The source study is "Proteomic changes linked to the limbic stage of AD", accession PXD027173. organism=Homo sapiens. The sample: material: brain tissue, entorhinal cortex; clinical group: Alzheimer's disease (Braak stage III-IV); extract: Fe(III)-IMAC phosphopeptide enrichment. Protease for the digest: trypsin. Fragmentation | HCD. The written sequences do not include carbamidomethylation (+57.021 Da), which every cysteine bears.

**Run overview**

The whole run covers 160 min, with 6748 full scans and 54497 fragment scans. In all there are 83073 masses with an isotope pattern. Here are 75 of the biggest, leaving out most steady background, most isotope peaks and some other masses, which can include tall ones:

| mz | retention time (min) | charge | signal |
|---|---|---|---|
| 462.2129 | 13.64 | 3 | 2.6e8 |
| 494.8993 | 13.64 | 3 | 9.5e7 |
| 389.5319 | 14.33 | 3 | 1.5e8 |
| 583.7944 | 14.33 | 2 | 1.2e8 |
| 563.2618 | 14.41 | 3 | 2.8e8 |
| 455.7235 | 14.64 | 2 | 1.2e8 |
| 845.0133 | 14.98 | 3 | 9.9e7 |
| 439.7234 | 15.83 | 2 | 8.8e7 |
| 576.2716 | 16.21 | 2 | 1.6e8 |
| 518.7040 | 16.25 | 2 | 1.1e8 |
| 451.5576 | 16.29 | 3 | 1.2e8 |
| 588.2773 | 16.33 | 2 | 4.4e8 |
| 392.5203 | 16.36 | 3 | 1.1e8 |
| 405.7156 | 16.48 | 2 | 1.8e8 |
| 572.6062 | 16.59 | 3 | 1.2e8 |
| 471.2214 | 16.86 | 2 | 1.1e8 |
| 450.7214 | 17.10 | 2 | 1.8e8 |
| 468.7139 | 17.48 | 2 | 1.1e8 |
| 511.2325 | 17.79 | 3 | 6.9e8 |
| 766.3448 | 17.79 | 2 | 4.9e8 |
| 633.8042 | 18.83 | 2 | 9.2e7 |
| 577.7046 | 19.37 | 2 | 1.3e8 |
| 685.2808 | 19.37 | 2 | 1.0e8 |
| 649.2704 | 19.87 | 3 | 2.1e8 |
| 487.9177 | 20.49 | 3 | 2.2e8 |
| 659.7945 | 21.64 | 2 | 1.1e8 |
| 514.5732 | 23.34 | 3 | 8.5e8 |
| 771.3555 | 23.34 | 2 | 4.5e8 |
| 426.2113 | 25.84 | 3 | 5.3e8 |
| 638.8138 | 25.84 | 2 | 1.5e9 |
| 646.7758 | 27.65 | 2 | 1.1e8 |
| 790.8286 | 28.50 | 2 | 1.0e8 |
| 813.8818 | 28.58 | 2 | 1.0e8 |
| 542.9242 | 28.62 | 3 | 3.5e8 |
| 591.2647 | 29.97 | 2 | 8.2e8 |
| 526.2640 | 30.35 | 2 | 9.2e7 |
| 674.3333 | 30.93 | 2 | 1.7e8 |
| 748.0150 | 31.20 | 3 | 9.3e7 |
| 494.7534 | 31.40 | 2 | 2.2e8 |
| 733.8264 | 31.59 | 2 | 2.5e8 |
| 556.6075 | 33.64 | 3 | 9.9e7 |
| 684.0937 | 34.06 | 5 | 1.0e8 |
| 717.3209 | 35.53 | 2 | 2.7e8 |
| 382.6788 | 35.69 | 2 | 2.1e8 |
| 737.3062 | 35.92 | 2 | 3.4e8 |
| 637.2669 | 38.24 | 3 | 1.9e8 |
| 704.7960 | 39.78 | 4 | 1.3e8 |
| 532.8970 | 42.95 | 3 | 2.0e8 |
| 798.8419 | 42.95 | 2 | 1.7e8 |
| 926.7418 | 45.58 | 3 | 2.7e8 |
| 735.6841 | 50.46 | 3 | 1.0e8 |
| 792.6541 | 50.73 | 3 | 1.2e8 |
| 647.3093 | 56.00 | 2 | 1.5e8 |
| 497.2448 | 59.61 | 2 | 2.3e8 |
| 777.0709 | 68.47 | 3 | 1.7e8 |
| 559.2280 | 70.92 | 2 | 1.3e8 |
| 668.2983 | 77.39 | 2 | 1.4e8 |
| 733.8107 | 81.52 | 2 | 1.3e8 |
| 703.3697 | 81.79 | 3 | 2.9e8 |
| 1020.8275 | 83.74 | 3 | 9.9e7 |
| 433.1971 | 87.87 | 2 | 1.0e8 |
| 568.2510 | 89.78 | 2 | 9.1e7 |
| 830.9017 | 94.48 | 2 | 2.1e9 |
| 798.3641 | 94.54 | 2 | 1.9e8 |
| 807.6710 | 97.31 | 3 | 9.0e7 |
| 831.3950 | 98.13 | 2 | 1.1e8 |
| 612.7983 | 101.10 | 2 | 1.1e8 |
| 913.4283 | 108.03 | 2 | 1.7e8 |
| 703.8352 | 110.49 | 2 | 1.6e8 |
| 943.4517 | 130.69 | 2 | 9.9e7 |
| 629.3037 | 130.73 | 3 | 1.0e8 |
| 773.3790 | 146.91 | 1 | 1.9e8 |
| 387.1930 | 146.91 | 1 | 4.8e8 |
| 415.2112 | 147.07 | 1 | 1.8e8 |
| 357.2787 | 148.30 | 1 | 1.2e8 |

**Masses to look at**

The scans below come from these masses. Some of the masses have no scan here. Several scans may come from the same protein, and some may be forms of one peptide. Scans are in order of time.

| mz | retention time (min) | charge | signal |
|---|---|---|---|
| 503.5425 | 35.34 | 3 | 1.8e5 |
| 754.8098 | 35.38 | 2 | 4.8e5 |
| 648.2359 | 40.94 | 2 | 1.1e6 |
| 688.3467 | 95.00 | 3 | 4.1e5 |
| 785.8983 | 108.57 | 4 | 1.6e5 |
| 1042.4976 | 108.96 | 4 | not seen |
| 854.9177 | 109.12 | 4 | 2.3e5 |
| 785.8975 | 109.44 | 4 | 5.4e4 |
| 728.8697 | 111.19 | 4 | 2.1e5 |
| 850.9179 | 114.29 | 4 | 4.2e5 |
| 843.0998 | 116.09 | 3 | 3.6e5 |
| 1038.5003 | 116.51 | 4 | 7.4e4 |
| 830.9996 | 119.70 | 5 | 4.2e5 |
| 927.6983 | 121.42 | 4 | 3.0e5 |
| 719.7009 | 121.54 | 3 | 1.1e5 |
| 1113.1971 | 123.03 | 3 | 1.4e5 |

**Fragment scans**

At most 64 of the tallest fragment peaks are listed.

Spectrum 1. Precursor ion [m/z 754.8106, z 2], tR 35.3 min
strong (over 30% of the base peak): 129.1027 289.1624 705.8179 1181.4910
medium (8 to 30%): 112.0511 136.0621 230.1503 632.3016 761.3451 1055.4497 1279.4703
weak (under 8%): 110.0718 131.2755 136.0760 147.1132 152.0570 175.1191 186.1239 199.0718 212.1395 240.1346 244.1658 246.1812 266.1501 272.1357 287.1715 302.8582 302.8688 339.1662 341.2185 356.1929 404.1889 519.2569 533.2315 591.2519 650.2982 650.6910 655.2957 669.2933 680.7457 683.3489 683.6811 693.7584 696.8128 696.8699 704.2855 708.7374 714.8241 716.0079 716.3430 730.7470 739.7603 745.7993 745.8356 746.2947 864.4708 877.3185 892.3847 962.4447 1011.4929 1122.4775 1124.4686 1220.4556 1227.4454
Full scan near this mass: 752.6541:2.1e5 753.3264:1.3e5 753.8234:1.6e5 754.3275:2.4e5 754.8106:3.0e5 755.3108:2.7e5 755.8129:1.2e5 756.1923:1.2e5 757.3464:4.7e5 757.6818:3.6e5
Peak annotations: immonium Y (136.0760) | y1 (175.1191) | internal-KG (186.1239) | b2-H2O (212.1395) | b2 (230.1503) | y2-NH3 (272.1357) | b3 (287.1715) | y2 (289.1624) | b4-H3PO4 (356.1929) | y3 (404.1889) | b5-H3PO4 (519.2569) | y4 (533.2315) | y10-H3PO4++ (591.2519) | y5 (632.3016) | b6-H3PO4 (650.2982) | y11-H3PO4++ (655.2957) | y11++ (704.2855) | parent-H3PO4++ (705.8179) | parent-H2O++ (745.7993) | parent-NH3++ (746.2947) | y6 (761.3451) | b7 (877.3185) | y7 (892.3847) | y8 (1055.4497) | b10-H3PO4 (1122.4775) | y9-H3PO4 (1124.4686) | y10-H3PO4 (1181.4910) | b10 (1220.4556) | y10 (1279.4703)
Possible peptides:
#1 TKGS[+79.9663]YMEVEDNR (0.99)
From: Aquaporin-4 (AQP4, P55087)

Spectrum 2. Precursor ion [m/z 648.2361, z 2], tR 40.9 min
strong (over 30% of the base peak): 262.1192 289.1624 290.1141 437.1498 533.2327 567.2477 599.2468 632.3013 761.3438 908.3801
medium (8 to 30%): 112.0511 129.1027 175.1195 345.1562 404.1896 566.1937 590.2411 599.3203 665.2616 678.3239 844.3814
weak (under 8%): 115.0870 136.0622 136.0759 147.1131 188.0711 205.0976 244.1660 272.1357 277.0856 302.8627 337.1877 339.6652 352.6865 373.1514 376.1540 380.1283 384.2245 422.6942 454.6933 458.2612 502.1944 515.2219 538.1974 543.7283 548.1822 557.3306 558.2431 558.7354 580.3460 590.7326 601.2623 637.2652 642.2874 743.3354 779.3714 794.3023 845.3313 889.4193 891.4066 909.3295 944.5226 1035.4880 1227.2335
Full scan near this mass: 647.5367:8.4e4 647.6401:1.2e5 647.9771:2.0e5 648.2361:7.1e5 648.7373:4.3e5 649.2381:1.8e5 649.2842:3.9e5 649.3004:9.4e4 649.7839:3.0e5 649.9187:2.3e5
Compared with scan 1, the neutral mass is about 213.15 Da lighter. Shared peaks include that scan's y1, y2, y3, y4, y5 and y6.
Peak annotations: immonium Y (136.0759) | y1 (175.1195) | y2-NH3 (272.1357) | internal-M[+15.9949]E (277.0856) | y2 (289.1624) | b3-H3PO4 (290.1141) | internal-M[+15.9949]EV (376.1540) | y3 (404.1896) | y7-CH4SO++ (422.6942) | b4-H3PO4 (437.1498) | y7++ (454.6933) | y4-H2O (515.2219) | y4 (533.2327) | b5-H3PO4 (566.1937) | parent-H3PO4++ (599.2468) | y5 (632.3013) | b6-H3PO4 (665.2616) | y6-H2O (743.3354) | y6 (761.3438) | b7-H3PO4 (794.3023) | y7-CH4SO (844.3814) | y7 (908.3801) | b8-H3PO4 (909.3295)
Possible peptides:
#1 GS[+79.9663]YM[+15.9949]EVEDNR (0.99)
From: Aquaporin-4 (AQP4, P55087)

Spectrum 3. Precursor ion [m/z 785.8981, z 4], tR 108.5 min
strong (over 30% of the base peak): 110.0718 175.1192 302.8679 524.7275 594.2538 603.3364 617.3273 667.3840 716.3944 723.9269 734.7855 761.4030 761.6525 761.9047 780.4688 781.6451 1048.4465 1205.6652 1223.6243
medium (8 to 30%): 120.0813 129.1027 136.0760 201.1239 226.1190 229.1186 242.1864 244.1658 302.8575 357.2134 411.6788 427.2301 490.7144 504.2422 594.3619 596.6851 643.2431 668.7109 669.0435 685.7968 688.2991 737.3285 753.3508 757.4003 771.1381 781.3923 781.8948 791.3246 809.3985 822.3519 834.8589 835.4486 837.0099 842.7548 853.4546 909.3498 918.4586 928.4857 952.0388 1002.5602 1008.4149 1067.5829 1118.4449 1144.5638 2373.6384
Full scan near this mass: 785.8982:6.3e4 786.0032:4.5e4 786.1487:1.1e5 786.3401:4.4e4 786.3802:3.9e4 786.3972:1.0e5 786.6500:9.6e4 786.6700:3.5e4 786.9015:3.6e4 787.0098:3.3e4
Peak annotations: immonium H (110.0718) | y1 (175.1192) | a2 (201.1239) | b2 (229.1186) | internal-LK (242.1864) | y7++ (427.2301) | y4 (504.2422) | y16+++ (596.6851) | y11++ (603.3364) | y5 (617.3273) | y12++ (667.3840) | y18+++ (668.7109) | y18+++ isotope (669.0435) | b12-H3PO4++ (685.7968) | y6 (716.3944) | y13++ (723.9269) | b12++ (734.7855) | parent-H3PO4++++ (761.4030) | parent-H3PO4++++ isotope (761.6525) | parent-H3PO4++++ 2nd isotope (761.9047) | y14++ (780.4688) | parent-H2O++++ (781.3923) | parent-NH3++++ (781.6451) | parent-NH3++++ isotope (781.8948) | b13++ (791.3246) | y7-H2O (835.4486) | y15++ (837.0099) | y7 (853.4546) | b7 (909.3498) | y17++ (952.0388) | y18++ (1002.5602) | b8 (1008.4149) | b20++ (1144.5638) | y11 (1205.6652)
Possible peptides:
#1 VEDNRS[+79.9663]QVETDDLILKPGVVHVIDVDR (0.99)
From: Aquaporin-4 (AQP4, P55087)

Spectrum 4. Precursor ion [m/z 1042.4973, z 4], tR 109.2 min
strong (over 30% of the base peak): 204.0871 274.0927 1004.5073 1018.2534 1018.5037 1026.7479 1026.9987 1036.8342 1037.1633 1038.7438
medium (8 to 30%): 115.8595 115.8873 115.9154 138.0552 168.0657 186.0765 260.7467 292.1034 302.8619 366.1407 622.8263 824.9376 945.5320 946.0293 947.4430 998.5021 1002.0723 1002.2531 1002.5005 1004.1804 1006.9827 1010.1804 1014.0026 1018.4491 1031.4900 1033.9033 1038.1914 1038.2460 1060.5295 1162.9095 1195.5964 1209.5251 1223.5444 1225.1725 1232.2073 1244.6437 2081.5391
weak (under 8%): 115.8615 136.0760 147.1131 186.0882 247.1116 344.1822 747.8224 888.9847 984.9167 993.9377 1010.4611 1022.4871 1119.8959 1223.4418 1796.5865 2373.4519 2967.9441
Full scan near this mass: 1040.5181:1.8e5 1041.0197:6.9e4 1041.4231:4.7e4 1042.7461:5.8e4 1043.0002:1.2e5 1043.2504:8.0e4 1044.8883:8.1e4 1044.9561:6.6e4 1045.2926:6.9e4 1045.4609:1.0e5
Peak annotations: immonium Y (136.0760) | y1 (147.1131) | y15++ (824.9376) | y16++ (888.9847) | y17++ (945.5320) | y17++ isotope (946.0293) | y8 (947.4430) | y18++ (1002.0723) | parent-NH3++++ (1038.2460) | y9 (1060.5295)
Possible peptides:
#1 GSY[+79.9663]M[+15.9949]EVEDNRSQVETDDLILKPGVVHVIDVDRGEEK (0.30)
#2 GS[+79.9663]YM[+15.9949]EVEDNRSQVETDDLILKPGVVHVIDVDRGEEK (0.15)
#3 GSYM[+15.9949]EVEDNRS[+79.9663]QVETDDLILKPGVVHVIDVDRGEEK (0.10)
#4 GSYM[+15.9949]EVEDNRSQVET[+79.9663]DDLILKPGVVHVIDVDRGEEK (0.05)
#5 another sequence or form (0.40)
The peaks do not settle the modification site.
From: Aquaporin-4 (AQP4, P55087), if the peptide is right

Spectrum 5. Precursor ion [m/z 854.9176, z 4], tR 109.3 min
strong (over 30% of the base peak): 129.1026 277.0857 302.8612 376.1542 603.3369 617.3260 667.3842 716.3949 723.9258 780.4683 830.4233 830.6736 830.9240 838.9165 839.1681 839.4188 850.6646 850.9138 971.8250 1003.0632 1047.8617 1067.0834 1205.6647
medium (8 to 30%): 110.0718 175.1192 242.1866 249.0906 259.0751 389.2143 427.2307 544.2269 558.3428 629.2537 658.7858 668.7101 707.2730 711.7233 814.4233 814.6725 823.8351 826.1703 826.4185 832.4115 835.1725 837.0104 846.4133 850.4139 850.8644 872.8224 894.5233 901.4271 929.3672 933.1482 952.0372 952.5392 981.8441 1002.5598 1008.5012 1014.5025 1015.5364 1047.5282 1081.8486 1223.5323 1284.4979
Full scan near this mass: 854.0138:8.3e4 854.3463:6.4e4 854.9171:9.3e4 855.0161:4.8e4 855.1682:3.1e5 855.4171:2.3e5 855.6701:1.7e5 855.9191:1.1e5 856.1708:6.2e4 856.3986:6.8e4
Relative to scan 3, this peptide measures about 276.08 Da heavier. Recurring here: scan 3's y11++, y12++, y13++, y14++, y15++, y17++, y18++ and y18+++. Shifted by that mass, divided by the ion's charge: scan 3's b8 to 1284.4979 (b10 here), b12++ to 872.8224 (b14++ here), b13++ to 929.3672 (b15++ here).
Peak annotations: immonium H (110.0718) | y1 (175.1192) | internal-LK (242.1866) | a2 (249.0906) | b2-H2O (259.0751) | b2 (277.0857) | b3 (376.1542) | y3 (389.2143) | y7++ (427.2307) | b9-H3PO4++ (544.2269) | y15+++ (558.3428) | y11++ (603.3369) | y5 (617.3260) | y12++ (667.3842) | y18+++ (668.7101) | b11++ (707.2730) | y19+++ (711.7233) | y6 (716.3949) | y13++ (723.9258) | y14++ (780.4683) | b14-H3PO4++ (823.8351) | parent-H3PO4++++ (830.4233) | parent-H3PO4++++ isotope (830.6736) | parent-H3PO4++++ 2nd isotope (830.9240) | y15++ (837.0104) | parent-CH4SO++++ (838.9165) | parent-CH4SO++++ isotope (839.1681) | parent-CH4SO++++ 2nd isotope (839.4188) | parent-H2O++++ (850.4139) | parent-NH3++++ (850.6646) | parent-NH3++++ isotope (850.9138) | b14++ (872.8224) | y16++ (894.5233) | b15++ (929.3672) | y24+++ (933.1482) | y17++ (952.0372) | y17++ isotope (952.5392) | y18++ (1002.5598) | y18++ isotope (1003.0632) | y26+++ (1014.5025) | y27+++ (1047.5282) | y27+++ isotope (1047.8617) | y19++ (1067.0834) | y11 (1205.6647) | b10 (1284.4979)
Possible peptides:
#1 M[+15.9949]EVEDNRS[+79.9663]QVETDDLILKPGVVHVIDVDR (0.99)
From: Aquaporin-4 (AQP4, P55087)

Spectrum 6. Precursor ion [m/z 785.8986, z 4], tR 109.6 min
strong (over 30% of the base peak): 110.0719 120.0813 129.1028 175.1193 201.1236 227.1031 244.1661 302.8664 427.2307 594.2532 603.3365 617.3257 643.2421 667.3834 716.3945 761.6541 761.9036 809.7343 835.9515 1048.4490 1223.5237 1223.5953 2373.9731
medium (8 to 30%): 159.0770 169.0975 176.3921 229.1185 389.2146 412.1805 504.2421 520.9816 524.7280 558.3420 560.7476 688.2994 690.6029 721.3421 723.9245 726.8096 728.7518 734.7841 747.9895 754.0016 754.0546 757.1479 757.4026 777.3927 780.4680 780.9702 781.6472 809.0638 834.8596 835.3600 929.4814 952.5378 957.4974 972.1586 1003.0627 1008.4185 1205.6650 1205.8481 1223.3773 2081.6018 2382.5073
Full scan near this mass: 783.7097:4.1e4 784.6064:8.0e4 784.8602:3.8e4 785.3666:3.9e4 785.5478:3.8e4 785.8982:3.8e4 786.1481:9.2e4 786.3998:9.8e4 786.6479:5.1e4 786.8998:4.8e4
Same precursor as scan 3. Shared peaks include that scan's y5, y6, y7++, y11, y11++, y12++, y13++ and y14++.
Peak annotations: immonium H (110.0719) | y1 (175.1193) | a2 (201.1236) | b2 (229.1185) | y3 (389.2146) | y7++ (427.2307) | y4 (504.2421) | y15+++ (558.3420) | y11++ (603.3365) | y5 (617.3257) | y12++ (667.3834) | y6 (716.3945) | y13++ (723.9245) | b12++ (734.7841) | y14++ (780.4680) | y14++ isotope (780.9702) | parent-NH3++++ (781.6472) | b21+++ (809.0638) | b8 (1008.4185) | y11 (1205.6650)
Possible peptides:
#1 VEDNRS[+79.9663]QVETDDLILKPGVVHVIDVDR (0.98)
From: Aquaporin-4 (AQP4, P55087)

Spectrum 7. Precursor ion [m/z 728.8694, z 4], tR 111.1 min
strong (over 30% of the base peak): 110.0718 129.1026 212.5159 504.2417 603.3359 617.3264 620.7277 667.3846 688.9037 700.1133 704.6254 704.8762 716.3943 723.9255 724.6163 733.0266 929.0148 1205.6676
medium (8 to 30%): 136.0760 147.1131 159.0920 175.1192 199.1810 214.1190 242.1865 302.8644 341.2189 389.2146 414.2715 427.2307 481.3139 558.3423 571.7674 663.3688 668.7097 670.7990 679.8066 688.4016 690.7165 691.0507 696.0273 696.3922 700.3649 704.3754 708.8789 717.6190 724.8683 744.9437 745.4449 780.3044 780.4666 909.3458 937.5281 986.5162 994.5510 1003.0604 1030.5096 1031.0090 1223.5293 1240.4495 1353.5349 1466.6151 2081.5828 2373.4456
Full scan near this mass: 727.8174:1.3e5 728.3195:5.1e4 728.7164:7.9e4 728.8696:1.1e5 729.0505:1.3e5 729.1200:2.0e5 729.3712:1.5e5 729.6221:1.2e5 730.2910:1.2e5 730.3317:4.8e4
Against scan 3, the neutral mass is about 228.11 Da lighter. Shared peaks include that scan's y6, y7++, y11, y11++, y12++, y13++, y14++ and y18+++. Shifted by that mass, divided by the ion's charge: scan 3's b8 to 780.3044 (b6 here), b12++ to 620.7277 (b10++ here), b20++ to 1030.5096 (b18++ here).
Peak annotations: immonium H (110.0718) | y1 (175.1192) | internal-LK (242.1865) | y3 (389.2146) | y7++ (427.2307) | y4 (504.2417) | y15+++ (558.3423) | y11++ (603.3359) | y5 (617.3264) | b10++ (620.7277) | y12++ (667.3846) | y18+++ (668.7097) | y24++++ (700.1133) | y24++++ isotope (700.3649) | parent-H3PO4++++ (704.3754) | y6 (716.3943) | y13++ (723.9255) | parent-NH3++++ (724.6163) | parent-NH3++++ isotope (724.8683) | b19+++ (733.0266) | b6 (780.3044) | y14++ (780.4666) | b7 (909.3458) | b18++ (1030.5096) | b18++ isotope (1031.0090) | y11 (1205.6676) | b10 (1240.4495) | b11 (1353.5349) | b12 (1466.6151)
Possible peptides:
#1 DNRS[+79.9663]QVETDDLILKPGVVHVIDVDR (0.99)
From: Aquaporin-4 (AQP4, P55087)

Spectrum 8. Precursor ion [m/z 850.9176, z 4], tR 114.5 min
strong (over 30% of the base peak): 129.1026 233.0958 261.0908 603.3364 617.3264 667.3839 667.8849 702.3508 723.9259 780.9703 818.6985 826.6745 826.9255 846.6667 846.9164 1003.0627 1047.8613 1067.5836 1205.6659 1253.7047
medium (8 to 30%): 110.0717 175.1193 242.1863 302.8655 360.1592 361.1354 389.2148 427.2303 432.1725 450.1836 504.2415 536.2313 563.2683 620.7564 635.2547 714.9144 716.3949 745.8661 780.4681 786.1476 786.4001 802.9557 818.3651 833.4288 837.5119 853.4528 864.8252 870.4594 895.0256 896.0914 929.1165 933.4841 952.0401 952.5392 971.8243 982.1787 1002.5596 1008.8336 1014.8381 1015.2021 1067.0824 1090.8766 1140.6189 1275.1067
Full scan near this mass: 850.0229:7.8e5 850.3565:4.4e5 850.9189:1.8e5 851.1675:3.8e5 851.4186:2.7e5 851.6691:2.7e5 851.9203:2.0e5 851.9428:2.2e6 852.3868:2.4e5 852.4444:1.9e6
Compared with scan 5, the neutral mass is about 16.00 Da lighter. The peaks in common include that scan's y11, y11++, y12++, y13++, y14++, y17++, y18++ and y19++. Moved by the same mass, divided by the ion's charge: that scan's b2 to 261.0908, b3 to 360.1592, b14++ to 864.8252.
Peak annotations: immonium H (110.0717) | y1 (175.1193) | a2 (233.0958) | b2 (261.0908) | b3 (360.1592) | y3 (389.2148) | y7++ (427.2303) | y4 (504.2415) | b9-H3PO4++ (536.2313) | y11++ (603.3364) | y5 (617.3264) | y12++ (667.3839) | y12++ isotope (667.8849) | y13-H2O++ (714.9144) | y6 (716.3949) | y13++ (723.9259) | y14++ (780.4681) | y14++ isotope (780.9703) | parent-NH3++++ (846.6667) | parent-NH3++++ isotope (846.9164) | y7 (853.4528) | b14++ (864.8252) | y17++ (952.0401) | y17++ isotope (952.5392) | y18++ (1002.5596) | y18++ isotope (1003.0627) | y19++ (1067.0824) | y19++ isotope (1067.5836) | y11 (1205.6659)
Possible peptides:
#1 MEVEDNRS[+79.9663]QVETDDLILKPGVVHVIDVDR (0.99)
From: Aquaporin-4 (AQP4, P55087)

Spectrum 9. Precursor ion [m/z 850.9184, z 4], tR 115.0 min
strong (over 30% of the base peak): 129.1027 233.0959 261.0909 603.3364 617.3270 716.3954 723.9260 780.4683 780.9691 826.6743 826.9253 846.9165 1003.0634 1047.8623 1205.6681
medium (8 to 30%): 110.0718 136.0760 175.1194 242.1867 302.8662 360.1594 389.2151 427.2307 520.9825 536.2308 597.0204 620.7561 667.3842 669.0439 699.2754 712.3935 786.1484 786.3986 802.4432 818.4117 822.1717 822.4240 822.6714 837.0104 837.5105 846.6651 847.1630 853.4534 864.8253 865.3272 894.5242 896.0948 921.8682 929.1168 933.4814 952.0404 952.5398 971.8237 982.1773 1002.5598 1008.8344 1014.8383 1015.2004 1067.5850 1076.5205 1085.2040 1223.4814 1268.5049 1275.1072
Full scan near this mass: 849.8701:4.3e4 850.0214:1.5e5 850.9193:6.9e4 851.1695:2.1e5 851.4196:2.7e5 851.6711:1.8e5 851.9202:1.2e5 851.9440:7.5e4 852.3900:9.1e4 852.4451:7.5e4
The same precursor as scan 8. Recurring here: scan 8's y7++, y11, y11++, y12++, y13++, y14++, y17++ and y18++.
Peak annotations: immonium H (110.0718) | y1 (175.1194) | a2 (233.0959) | internal-LK (242.1867) | b2 (261.0909) | b3 (360.1594) | y3 (389.2151) | y7++ (427.2307) | b9-H3PO4++ (536.2308) | y11++ (603.3364) | y5 (617.3270) | y12++ (667.3842) | b11++ (699.2754) | y6 (716.3954) | y13++ (723.9260) | y14++ (780.4683) | y14++ isotope (780.9691) | y15++ (837.0104) | y15++ isotope (837.5105) | parent-NH3++++ (846.6651) | parent-NH3++++ isotope (846.9165) | parent-NH3++++ 2nd isotope (847.1630) | y7 (853.4534) | b14++ (864.8253) | b14++ isotope (865.3272) | y16++ (894.5242) | y17++ (952.0404) | y17++ isotope (952.5398) | y18++ (1002.5598) | y11 (1205.6681) | b10 (1268.5049)
Possible peptides:
#1 MEVEDNRS[+79.9663]QVETDDLILKPGVVHVIDVDR (0.99)
From: Aquaporin-4 (AQP4, P55087)

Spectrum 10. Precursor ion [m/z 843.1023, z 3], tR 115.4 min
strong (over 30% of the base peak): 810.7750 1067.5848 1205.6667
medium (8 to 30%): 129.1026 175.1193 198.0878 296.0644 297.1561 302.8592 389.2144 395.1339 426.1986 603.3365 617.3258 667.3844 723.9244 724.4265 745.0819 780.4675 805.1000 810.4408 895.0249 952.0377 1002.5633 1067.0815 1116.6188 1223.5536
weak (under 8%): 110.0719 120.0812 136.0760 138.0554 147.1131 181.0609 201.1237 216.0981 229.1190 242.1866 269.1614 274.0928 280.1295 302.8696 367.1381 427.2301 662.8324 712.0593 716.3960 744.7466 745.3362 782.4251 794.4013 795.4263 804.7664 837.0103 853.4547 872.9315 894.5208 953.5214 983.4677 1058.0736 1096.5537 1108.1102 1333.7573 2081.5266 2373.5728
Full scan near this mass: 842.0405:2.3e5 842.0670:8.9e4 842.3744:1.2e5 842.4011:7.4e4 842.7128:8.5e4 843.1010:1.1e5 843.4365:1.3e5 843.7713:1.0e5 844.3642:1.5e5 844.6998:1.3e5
Compared with scan 7, this peptide measures about 385.16 Da lighter. Recurring here: scan 7's y5, y6, y7++, y11, y11++, y12++, y13++ and y14++. Shifted by that mass: that scan's b6 to 395.1339 (b3 here).
Peak annotations: immonium H (110.0719) | y1 (175.1193) | b2-H3PO4 (198.0878) | internal-VE-CO (201.1237) | internal-VE (229.1190) | internal-LK (242.1866) | b2 (296.0644) | b3-H3PO4 (297.1561) | a3 (367.1381) | y3 (389.2144) | b3 (395.1339) | b4-H3PO4 (426.1986) | y7++ (427.2301) | y11++ (603.3365) | y5 (617.3258) | y12++ (667.3844) | y6 (716.3960) | y13++ (723.9244) | y13++ isotope (724.4265) | y20+++ (744.7466) | y14++ (780.4675) | parent-H3PO4+++ (810.4408) | y15++ (837.0103) | y7 (853.4547) | y16++ (894.5208) | y16++ isotope (895.0249) | y17++ (952.0377) | b9-H3PO4 (983.4677) | y18++ (1002.5633) | y19-H2O++ (1058.0736) | y19++ (1067.0815) | y19++ isotope (1067.5848) | b10-H3PO4 (1096.5537) | y20-NH3++ (1108.1102) | y20++ (1116.6188) | y11 (1205.6667) | y12 (1333.7573)
Possible peptides:
#1 S[+79.9663]QVETDDLILKPGVVHVIDVDR (0.99)
From: Aquaporin-4 (AQP4, P55087)

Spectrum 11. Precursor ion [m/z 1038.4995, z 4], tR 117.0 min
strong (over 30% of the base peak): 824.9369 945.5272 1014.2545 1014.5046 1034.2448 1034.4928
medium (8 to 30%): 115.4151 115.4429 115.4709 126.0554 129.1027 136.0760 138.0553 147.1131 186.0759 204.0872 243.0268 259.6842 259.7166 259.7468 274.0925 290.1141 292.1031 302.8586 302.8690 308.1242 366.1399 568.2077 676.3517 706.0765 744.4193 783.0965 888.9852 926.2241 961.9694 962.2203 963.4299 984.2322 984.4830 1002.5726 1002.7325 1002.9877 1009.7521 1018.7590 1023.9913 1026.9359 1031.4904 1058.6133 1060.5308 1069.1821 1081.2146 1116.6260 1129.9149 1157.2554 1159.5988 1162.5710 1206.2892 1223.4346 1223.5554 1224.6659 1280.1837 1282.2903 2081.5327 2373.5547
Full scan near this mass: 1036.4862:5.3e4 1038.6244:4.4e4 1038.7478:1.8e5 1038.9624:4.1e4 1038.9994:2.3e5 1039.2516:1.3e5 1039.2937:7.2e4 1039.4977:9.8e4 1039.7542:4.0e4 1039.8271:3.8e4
Peak annotations: y1-H2O (129.1027) | immonium Y (136.0760) | y1 (147.1131) | b3-H2O (290.1141) | b3 (308.1242) | b5 (568.2077) | y19+++ (706.0765) | y20+++ (744.4193) | y15++ (824.9369) | y16++ (888.9852) | y17++ (945.5272) | parent-NH3++++ (1034.2448) | parent-NH3++++ isotope (1034.4928) | y19++ (1058.6133) | y9 (1060.5308) | y10 (1159.5988)
Possible peptides:
#1 GSYMEVEDNRS[+79.9663]QVETDDLILKPGVVHVIDVDRGEEK (0.60)
#2 GSYMEVEDNRSQVET[+79.9663]DDLILKPGVVHVIDVDRGEEK (0.30)
The peaks do not settle the modification site.
From: Aquaporin-4 (AQP4, P55087)

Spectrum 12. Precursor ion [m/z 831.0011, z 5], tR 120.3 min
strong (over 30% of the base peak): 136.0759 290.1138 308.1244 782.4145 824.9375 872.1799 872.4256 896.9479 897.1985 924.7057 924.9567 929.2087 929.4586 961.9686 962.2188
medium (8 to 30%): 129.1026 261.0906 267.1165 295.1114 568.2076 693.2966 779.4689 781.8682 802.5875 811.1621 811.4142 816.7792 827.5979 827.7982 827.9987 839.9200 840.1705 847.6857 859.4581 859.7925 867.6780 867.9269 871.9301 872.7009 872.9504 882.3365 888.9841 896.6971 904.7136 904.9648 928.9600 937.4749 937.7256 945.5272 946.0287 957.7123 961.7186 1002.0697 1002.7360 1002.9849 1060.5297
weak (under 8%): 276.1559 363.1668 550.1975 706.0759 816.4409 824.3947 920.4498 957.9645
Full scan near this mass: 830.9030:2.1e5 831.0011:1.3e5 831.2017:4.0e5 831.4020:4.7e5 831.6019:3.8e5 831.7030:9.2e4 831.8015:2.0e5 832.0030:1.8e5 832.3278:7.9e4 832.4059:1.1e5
Peak annotations: y1-H2O (129.1026) | immonium Y (136.0759) | y2 (276.1559) | b3-H2O (290.1138) | b3 (308.1244) | b5-H2O (550.1975) | b5 (568.2076) | y19+++ (706.0759) | y22+++ (816.4409) | y22+++ isotope (816.7792) | y15++ (824.9375) | parent-NH3^5 (827.5979) | parent-NH3^5 isotope (827.7982) | parent-NH3^5 2nd isotope (827.9987) | y23+++ (859.4581) | y23+++ isotope (859.7925) | y16++ (888.9841) | y17++ (945.5272) | y17++ isotope (946.0287) | y18++ (1002.0697) | y9 (1060.5297)
Possible peptides:
#1 GSYMEVEDNRS[+79.9663]QVETDDLILKPGVVHVIDVDRGEEK (0.60)
#2 GSYMEVEDNRSQVET[+79.9663]DDLILKPGVVHVIDVDRGEEK (0.25)
#3 another sequence or form (0.15)
The peaks do not settle the modification site.
From: Aquaporin-4 (AQP4, P55087)

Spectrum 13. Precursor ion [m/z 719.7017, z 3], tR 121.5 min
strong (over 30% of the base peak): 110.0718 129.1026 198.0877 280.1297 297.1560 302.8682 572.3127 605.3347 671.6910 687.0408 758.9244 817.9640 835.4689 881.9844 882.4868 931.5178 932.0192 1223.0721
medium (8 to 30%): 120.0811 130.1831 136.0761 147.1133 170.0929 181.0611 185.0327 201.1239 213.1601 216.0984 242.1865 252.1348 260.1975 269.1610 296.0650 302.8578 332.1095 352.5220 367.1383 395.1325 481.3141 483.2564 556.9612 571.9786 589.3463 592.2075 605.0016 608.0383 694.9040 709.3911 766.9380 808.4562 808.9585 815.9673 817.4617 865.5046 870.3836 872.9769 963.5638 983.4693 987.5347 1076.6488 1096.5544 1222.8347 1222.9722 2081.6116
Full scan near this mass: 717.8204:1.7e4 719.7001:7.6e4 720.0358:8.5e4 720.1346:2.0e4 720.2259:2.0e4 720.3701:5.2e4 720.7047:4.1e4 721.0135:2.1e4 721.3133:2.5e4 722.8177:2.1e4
Against scan 10, this peptide measures about 370.20 Da lighter. Shared peaks include scan 10's b2 and b3. Shifted by that mass, divided by the ion's charge: that scan's y7 to 483.2564 (y4 here), y11 to 835.4689 (y8 here), y12 to 963.5638 (y9 here), y17++ to 766.9380 (y14++ here), y18++ to 817.4617 (y15++ here).
Peak annotations: immonium H (110.0718) | b2-H3PO4 (198.0877) | internal-VI (213.1601) | internal-LK (242.1865) | b2 (296.0650) | b3-H3PO4 (297.1560) | internal-TDD (332.1095) | a3 (367.1383) | b3 (395.1325) | y4 (483.2564) | internal-PGVVHV (589.3463) | parent-H3PO4+++ (687.0408) | y14++ (766.9380) | y15-H2O++ (808.4562) | y15-H2O++ isotope (808.9585) | y15++ (817.4617) | y8 (835.4689) | b8-H3PO4 (870.3836) | y16-H2O++ (872.9769) | y16++ (881.9844) | y16++ isotope (882.4868) | y17++ (931.5178) | y17++ isotope (932.0192) | y9 (963.5638) | b9-H3PO4 (983.4693) | y10 (1076.6488) | b10-H3PO4 (1096.5544)
Possible peptides:
#1 S[+79.9663]QVETDDLILKPGVVHVID (0.99)
From: Aquaporin-4 (AQP4, P55087)

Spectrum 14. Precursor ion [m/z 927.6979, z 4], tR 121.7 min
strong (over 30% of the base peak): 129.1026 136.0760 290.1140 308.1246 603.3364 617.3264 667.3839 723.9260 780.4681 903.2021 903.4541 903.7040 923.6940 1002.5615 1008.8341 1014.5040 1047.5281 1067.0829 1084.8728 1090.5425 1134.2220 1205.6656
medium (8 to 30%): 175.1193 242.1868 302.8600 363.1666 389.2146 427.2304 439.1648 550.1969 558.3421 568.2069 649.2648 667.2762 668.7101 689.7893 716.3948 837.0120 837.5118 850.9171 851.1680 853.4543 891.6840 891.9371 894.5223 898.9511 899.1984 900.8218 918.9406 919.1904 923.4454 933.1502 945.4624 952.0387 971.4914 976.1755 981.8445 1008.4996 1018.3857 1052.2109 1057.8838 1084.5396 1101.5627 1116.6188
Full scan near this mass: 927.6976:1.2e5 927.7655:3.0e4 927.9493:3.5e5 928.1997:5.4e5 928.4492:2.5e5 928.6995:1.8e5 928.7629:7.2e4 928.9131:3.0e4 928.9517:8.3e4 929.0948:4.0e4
Compared with scan 9, this peptide measures about 307.12 Da heavier. Shared peaks include scan 9's y11++, y12++, y13++, y14++, y15++, y16++, y17++ and y18++. Moved by the same mass, divided by the ion's charge: scan 9's b2 to 568.2069 (b5 here), b3 to 667.2762 (b6 here), b14++ to 1018.3857 (b17++ here).
Peak annotations: immonium Y (136.0760) | y1 (175.1193) | internal-LK (242.1868) | b3-H2O (290.1140) | b3 (308.1246) | y3 (389.2146) | y7++ (427.2304) | b4 (439.1648) | b5-H2O (550.1969) | y15+++ (558.3421) | b5 (568.2069) | y11++ (603.3364) | y5 (617.3264) | b6-H2O (649.2648) | b6 (667.2762) | y12++ (667.3839) | y18+++ (668.7101) | b12-H3PO4++ (689.7893) | y6 (716.3948) | y13++ (723.9260) | y14++ (780.4681) | y15++ (837.0120) | y15++ isotope (837.5118) | y29++++ (850.9171) | y29++++ isotope (851.1680) | y7 (853.4543) | y30++++ (891.6840) | y30++++ isotope (891.9371) | y16++ (894.5223) | parent-H3PO4++++ (903.2021) | parent-H3PO4++++ isotope (903.4541) | parent-H3PO4++++ 2nd isotope (903.7040) | parent-NH3++++ (923.4454) | parent-NH3++++ isotope (923.6940) | y24+++ (933.1502) | y17++ (952.0387) | y25+++ (971.4914) | y18++ (1002.5615) | y26+++ (1014.5040) | b17++ (1018.3857) | y27+++ (1047.5281) | y19++ (1067.0829) | y28+++ (1090.5425) | y20++ (1116.6188) | y29+++ (1134.2220) | y11 (1205.6656)
Possible peptides:
#1 GSYMEVEDNRS[+79.9663]QVETDDLILKPGVVHVIDVDR (0.99)
From: Aquaporin-4 (AQP4, P55087)

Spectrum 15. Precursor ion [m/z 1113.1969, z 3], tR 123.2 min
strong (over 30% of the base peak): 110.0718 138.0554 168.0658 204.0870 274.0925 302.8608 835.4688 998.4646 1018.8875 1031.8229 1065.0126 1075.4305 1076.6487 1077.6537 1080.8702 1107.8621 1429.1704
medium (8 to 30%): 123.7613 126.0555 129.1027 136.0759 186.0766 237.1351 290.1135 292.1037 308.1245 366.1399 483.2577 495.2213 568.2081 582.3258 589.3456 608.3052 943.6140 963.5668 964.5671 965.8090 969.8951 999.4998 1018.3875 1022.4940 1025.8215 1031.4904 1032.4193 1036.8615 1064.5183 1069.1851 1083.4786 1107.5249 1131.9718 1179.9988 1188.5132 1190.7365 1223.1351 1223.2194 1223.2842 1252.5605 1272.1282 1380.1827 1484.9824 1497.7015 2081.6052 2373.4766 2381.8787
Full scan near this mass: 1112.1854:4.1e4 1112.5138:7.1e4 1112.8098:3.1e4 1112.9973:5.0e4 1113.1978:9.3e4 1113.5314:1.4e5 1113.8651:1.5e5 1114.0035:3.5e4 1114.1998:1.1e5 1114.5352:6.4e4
Compared with scan 14, this peptide measures about 370.19 Da lighter. Recurring here: that scan's b3, b5 and b17++. Shifted by that mass: that scan's y7 to 483.2577 (y4 here), y11 to 835.4688 (y8 here).
Peak annotations: immonium H (110.0718) | immonium Y (136.0759) | b3-H2O (290.1135) | b3 (308.1245) | y4 (483.2577) | b5 (568.2081) | y5 (582.3258) | internal-PGVVHV (589.3456) | y8 (835.4688) | y9 (963.5668) | y9 isotope (964.5671) | b17++ (1018.3875) | b17++ isotope (1018.8875) | y10 (1076.6487) | y10 isotope (1077.6537) | parent-NH3+++ (1107.5249) | parent-NH3+++ isotope (1107.8621)
Possible peptides:
#1 GSYMEVEDNRS[+79.9663]QVETDDLILKPGVVHVID (0.70)
#2 GSYMEVEDNRSQVET[+79.9663]DDLILKPGVVHVID (0.15)
The peaks do not settle the modification site.
From: Aquaporin-4 (AQP4, P55087)

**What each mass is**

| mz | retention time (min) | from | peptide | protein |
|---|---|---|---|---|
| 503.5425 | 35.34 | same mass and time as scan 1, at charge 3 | TKGS[+79.9663]YMEVEDNR | AQP4 |
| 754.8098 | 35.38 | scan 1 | TKGS[+79.9663]YMEVEDNR | AQP4 |
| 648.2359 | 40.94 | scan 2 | GS[+79.9663]YM[+15.9949]EVEDNR | AQP4 |
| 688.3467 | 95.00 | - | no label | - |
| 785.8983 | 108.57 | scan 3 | VEDNRS[+79.9663]QVETDDLILKPGVVHVIDVDR | AQP4 |
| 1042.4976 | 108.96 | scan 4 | GSY[+79.9663]M[+15.9949]EVEDNRSQVETDDLILKPGVVHVIDVDRGEEK (only a guess) | AQP4, if the peptide is right |
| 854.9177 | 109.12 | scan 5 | M[+15.9949]EVEDNRS[+79.9663]QVETDDLILKPGVVHVIDVDR | AQP4 |
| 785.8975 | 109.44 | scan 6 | VEDNRS[+79.9663]QVETDDLILKPGVVHVIDVDR | AQP4 |
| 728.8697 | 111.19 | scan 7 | DNRS[+79.9663]QVETDDLILKPGVVHVIDVDR | AQP4 |
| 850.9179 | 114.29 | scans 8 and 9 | MEVEDNRS[+79.9663]QVETDDLILKPGVVHVIDVDR | AQP4 |
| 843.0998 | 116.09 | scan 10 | S[+79.9663]QVETDDLILKPGVVHVIDVDR | AQP4 |
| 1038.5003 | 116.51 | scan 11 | GSYMEVEDNRS[+79.9663]QVETDDLILKPGVVHVIDVDRGEEK (site uncertain) | AQP4 |
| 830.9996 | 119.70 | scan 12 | GSYMEVEDNRS[+79.9663]QVETDDLILKPGVVHVIDVDRGEEK (site uncertain) | AQP4 |
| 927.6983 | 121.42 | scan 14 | GSYMEVEDNRS[+79.9663]QVETDDLILKPGVVHVIDVDR | AQP4 |
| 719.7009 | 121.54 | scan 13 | S[+79.9663]QVETDDLILKPGVVHVID | AQP4 |
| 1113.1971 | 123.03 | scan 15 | GSYMEVEDNRS[+79.9663]QVETDDLILKPGVVHVID (site uncertain) | AQP4 |

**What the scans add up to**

- Scans 1, 2, 3, 5, 6, 7, 8, 9, 10, 11, 12, 13, 14 and 15: 10 peptides of Aquaporin-4 (AQP4, P55087). These scans cover residues 273-310 of its 323 residues. Scan 4 may belong here too.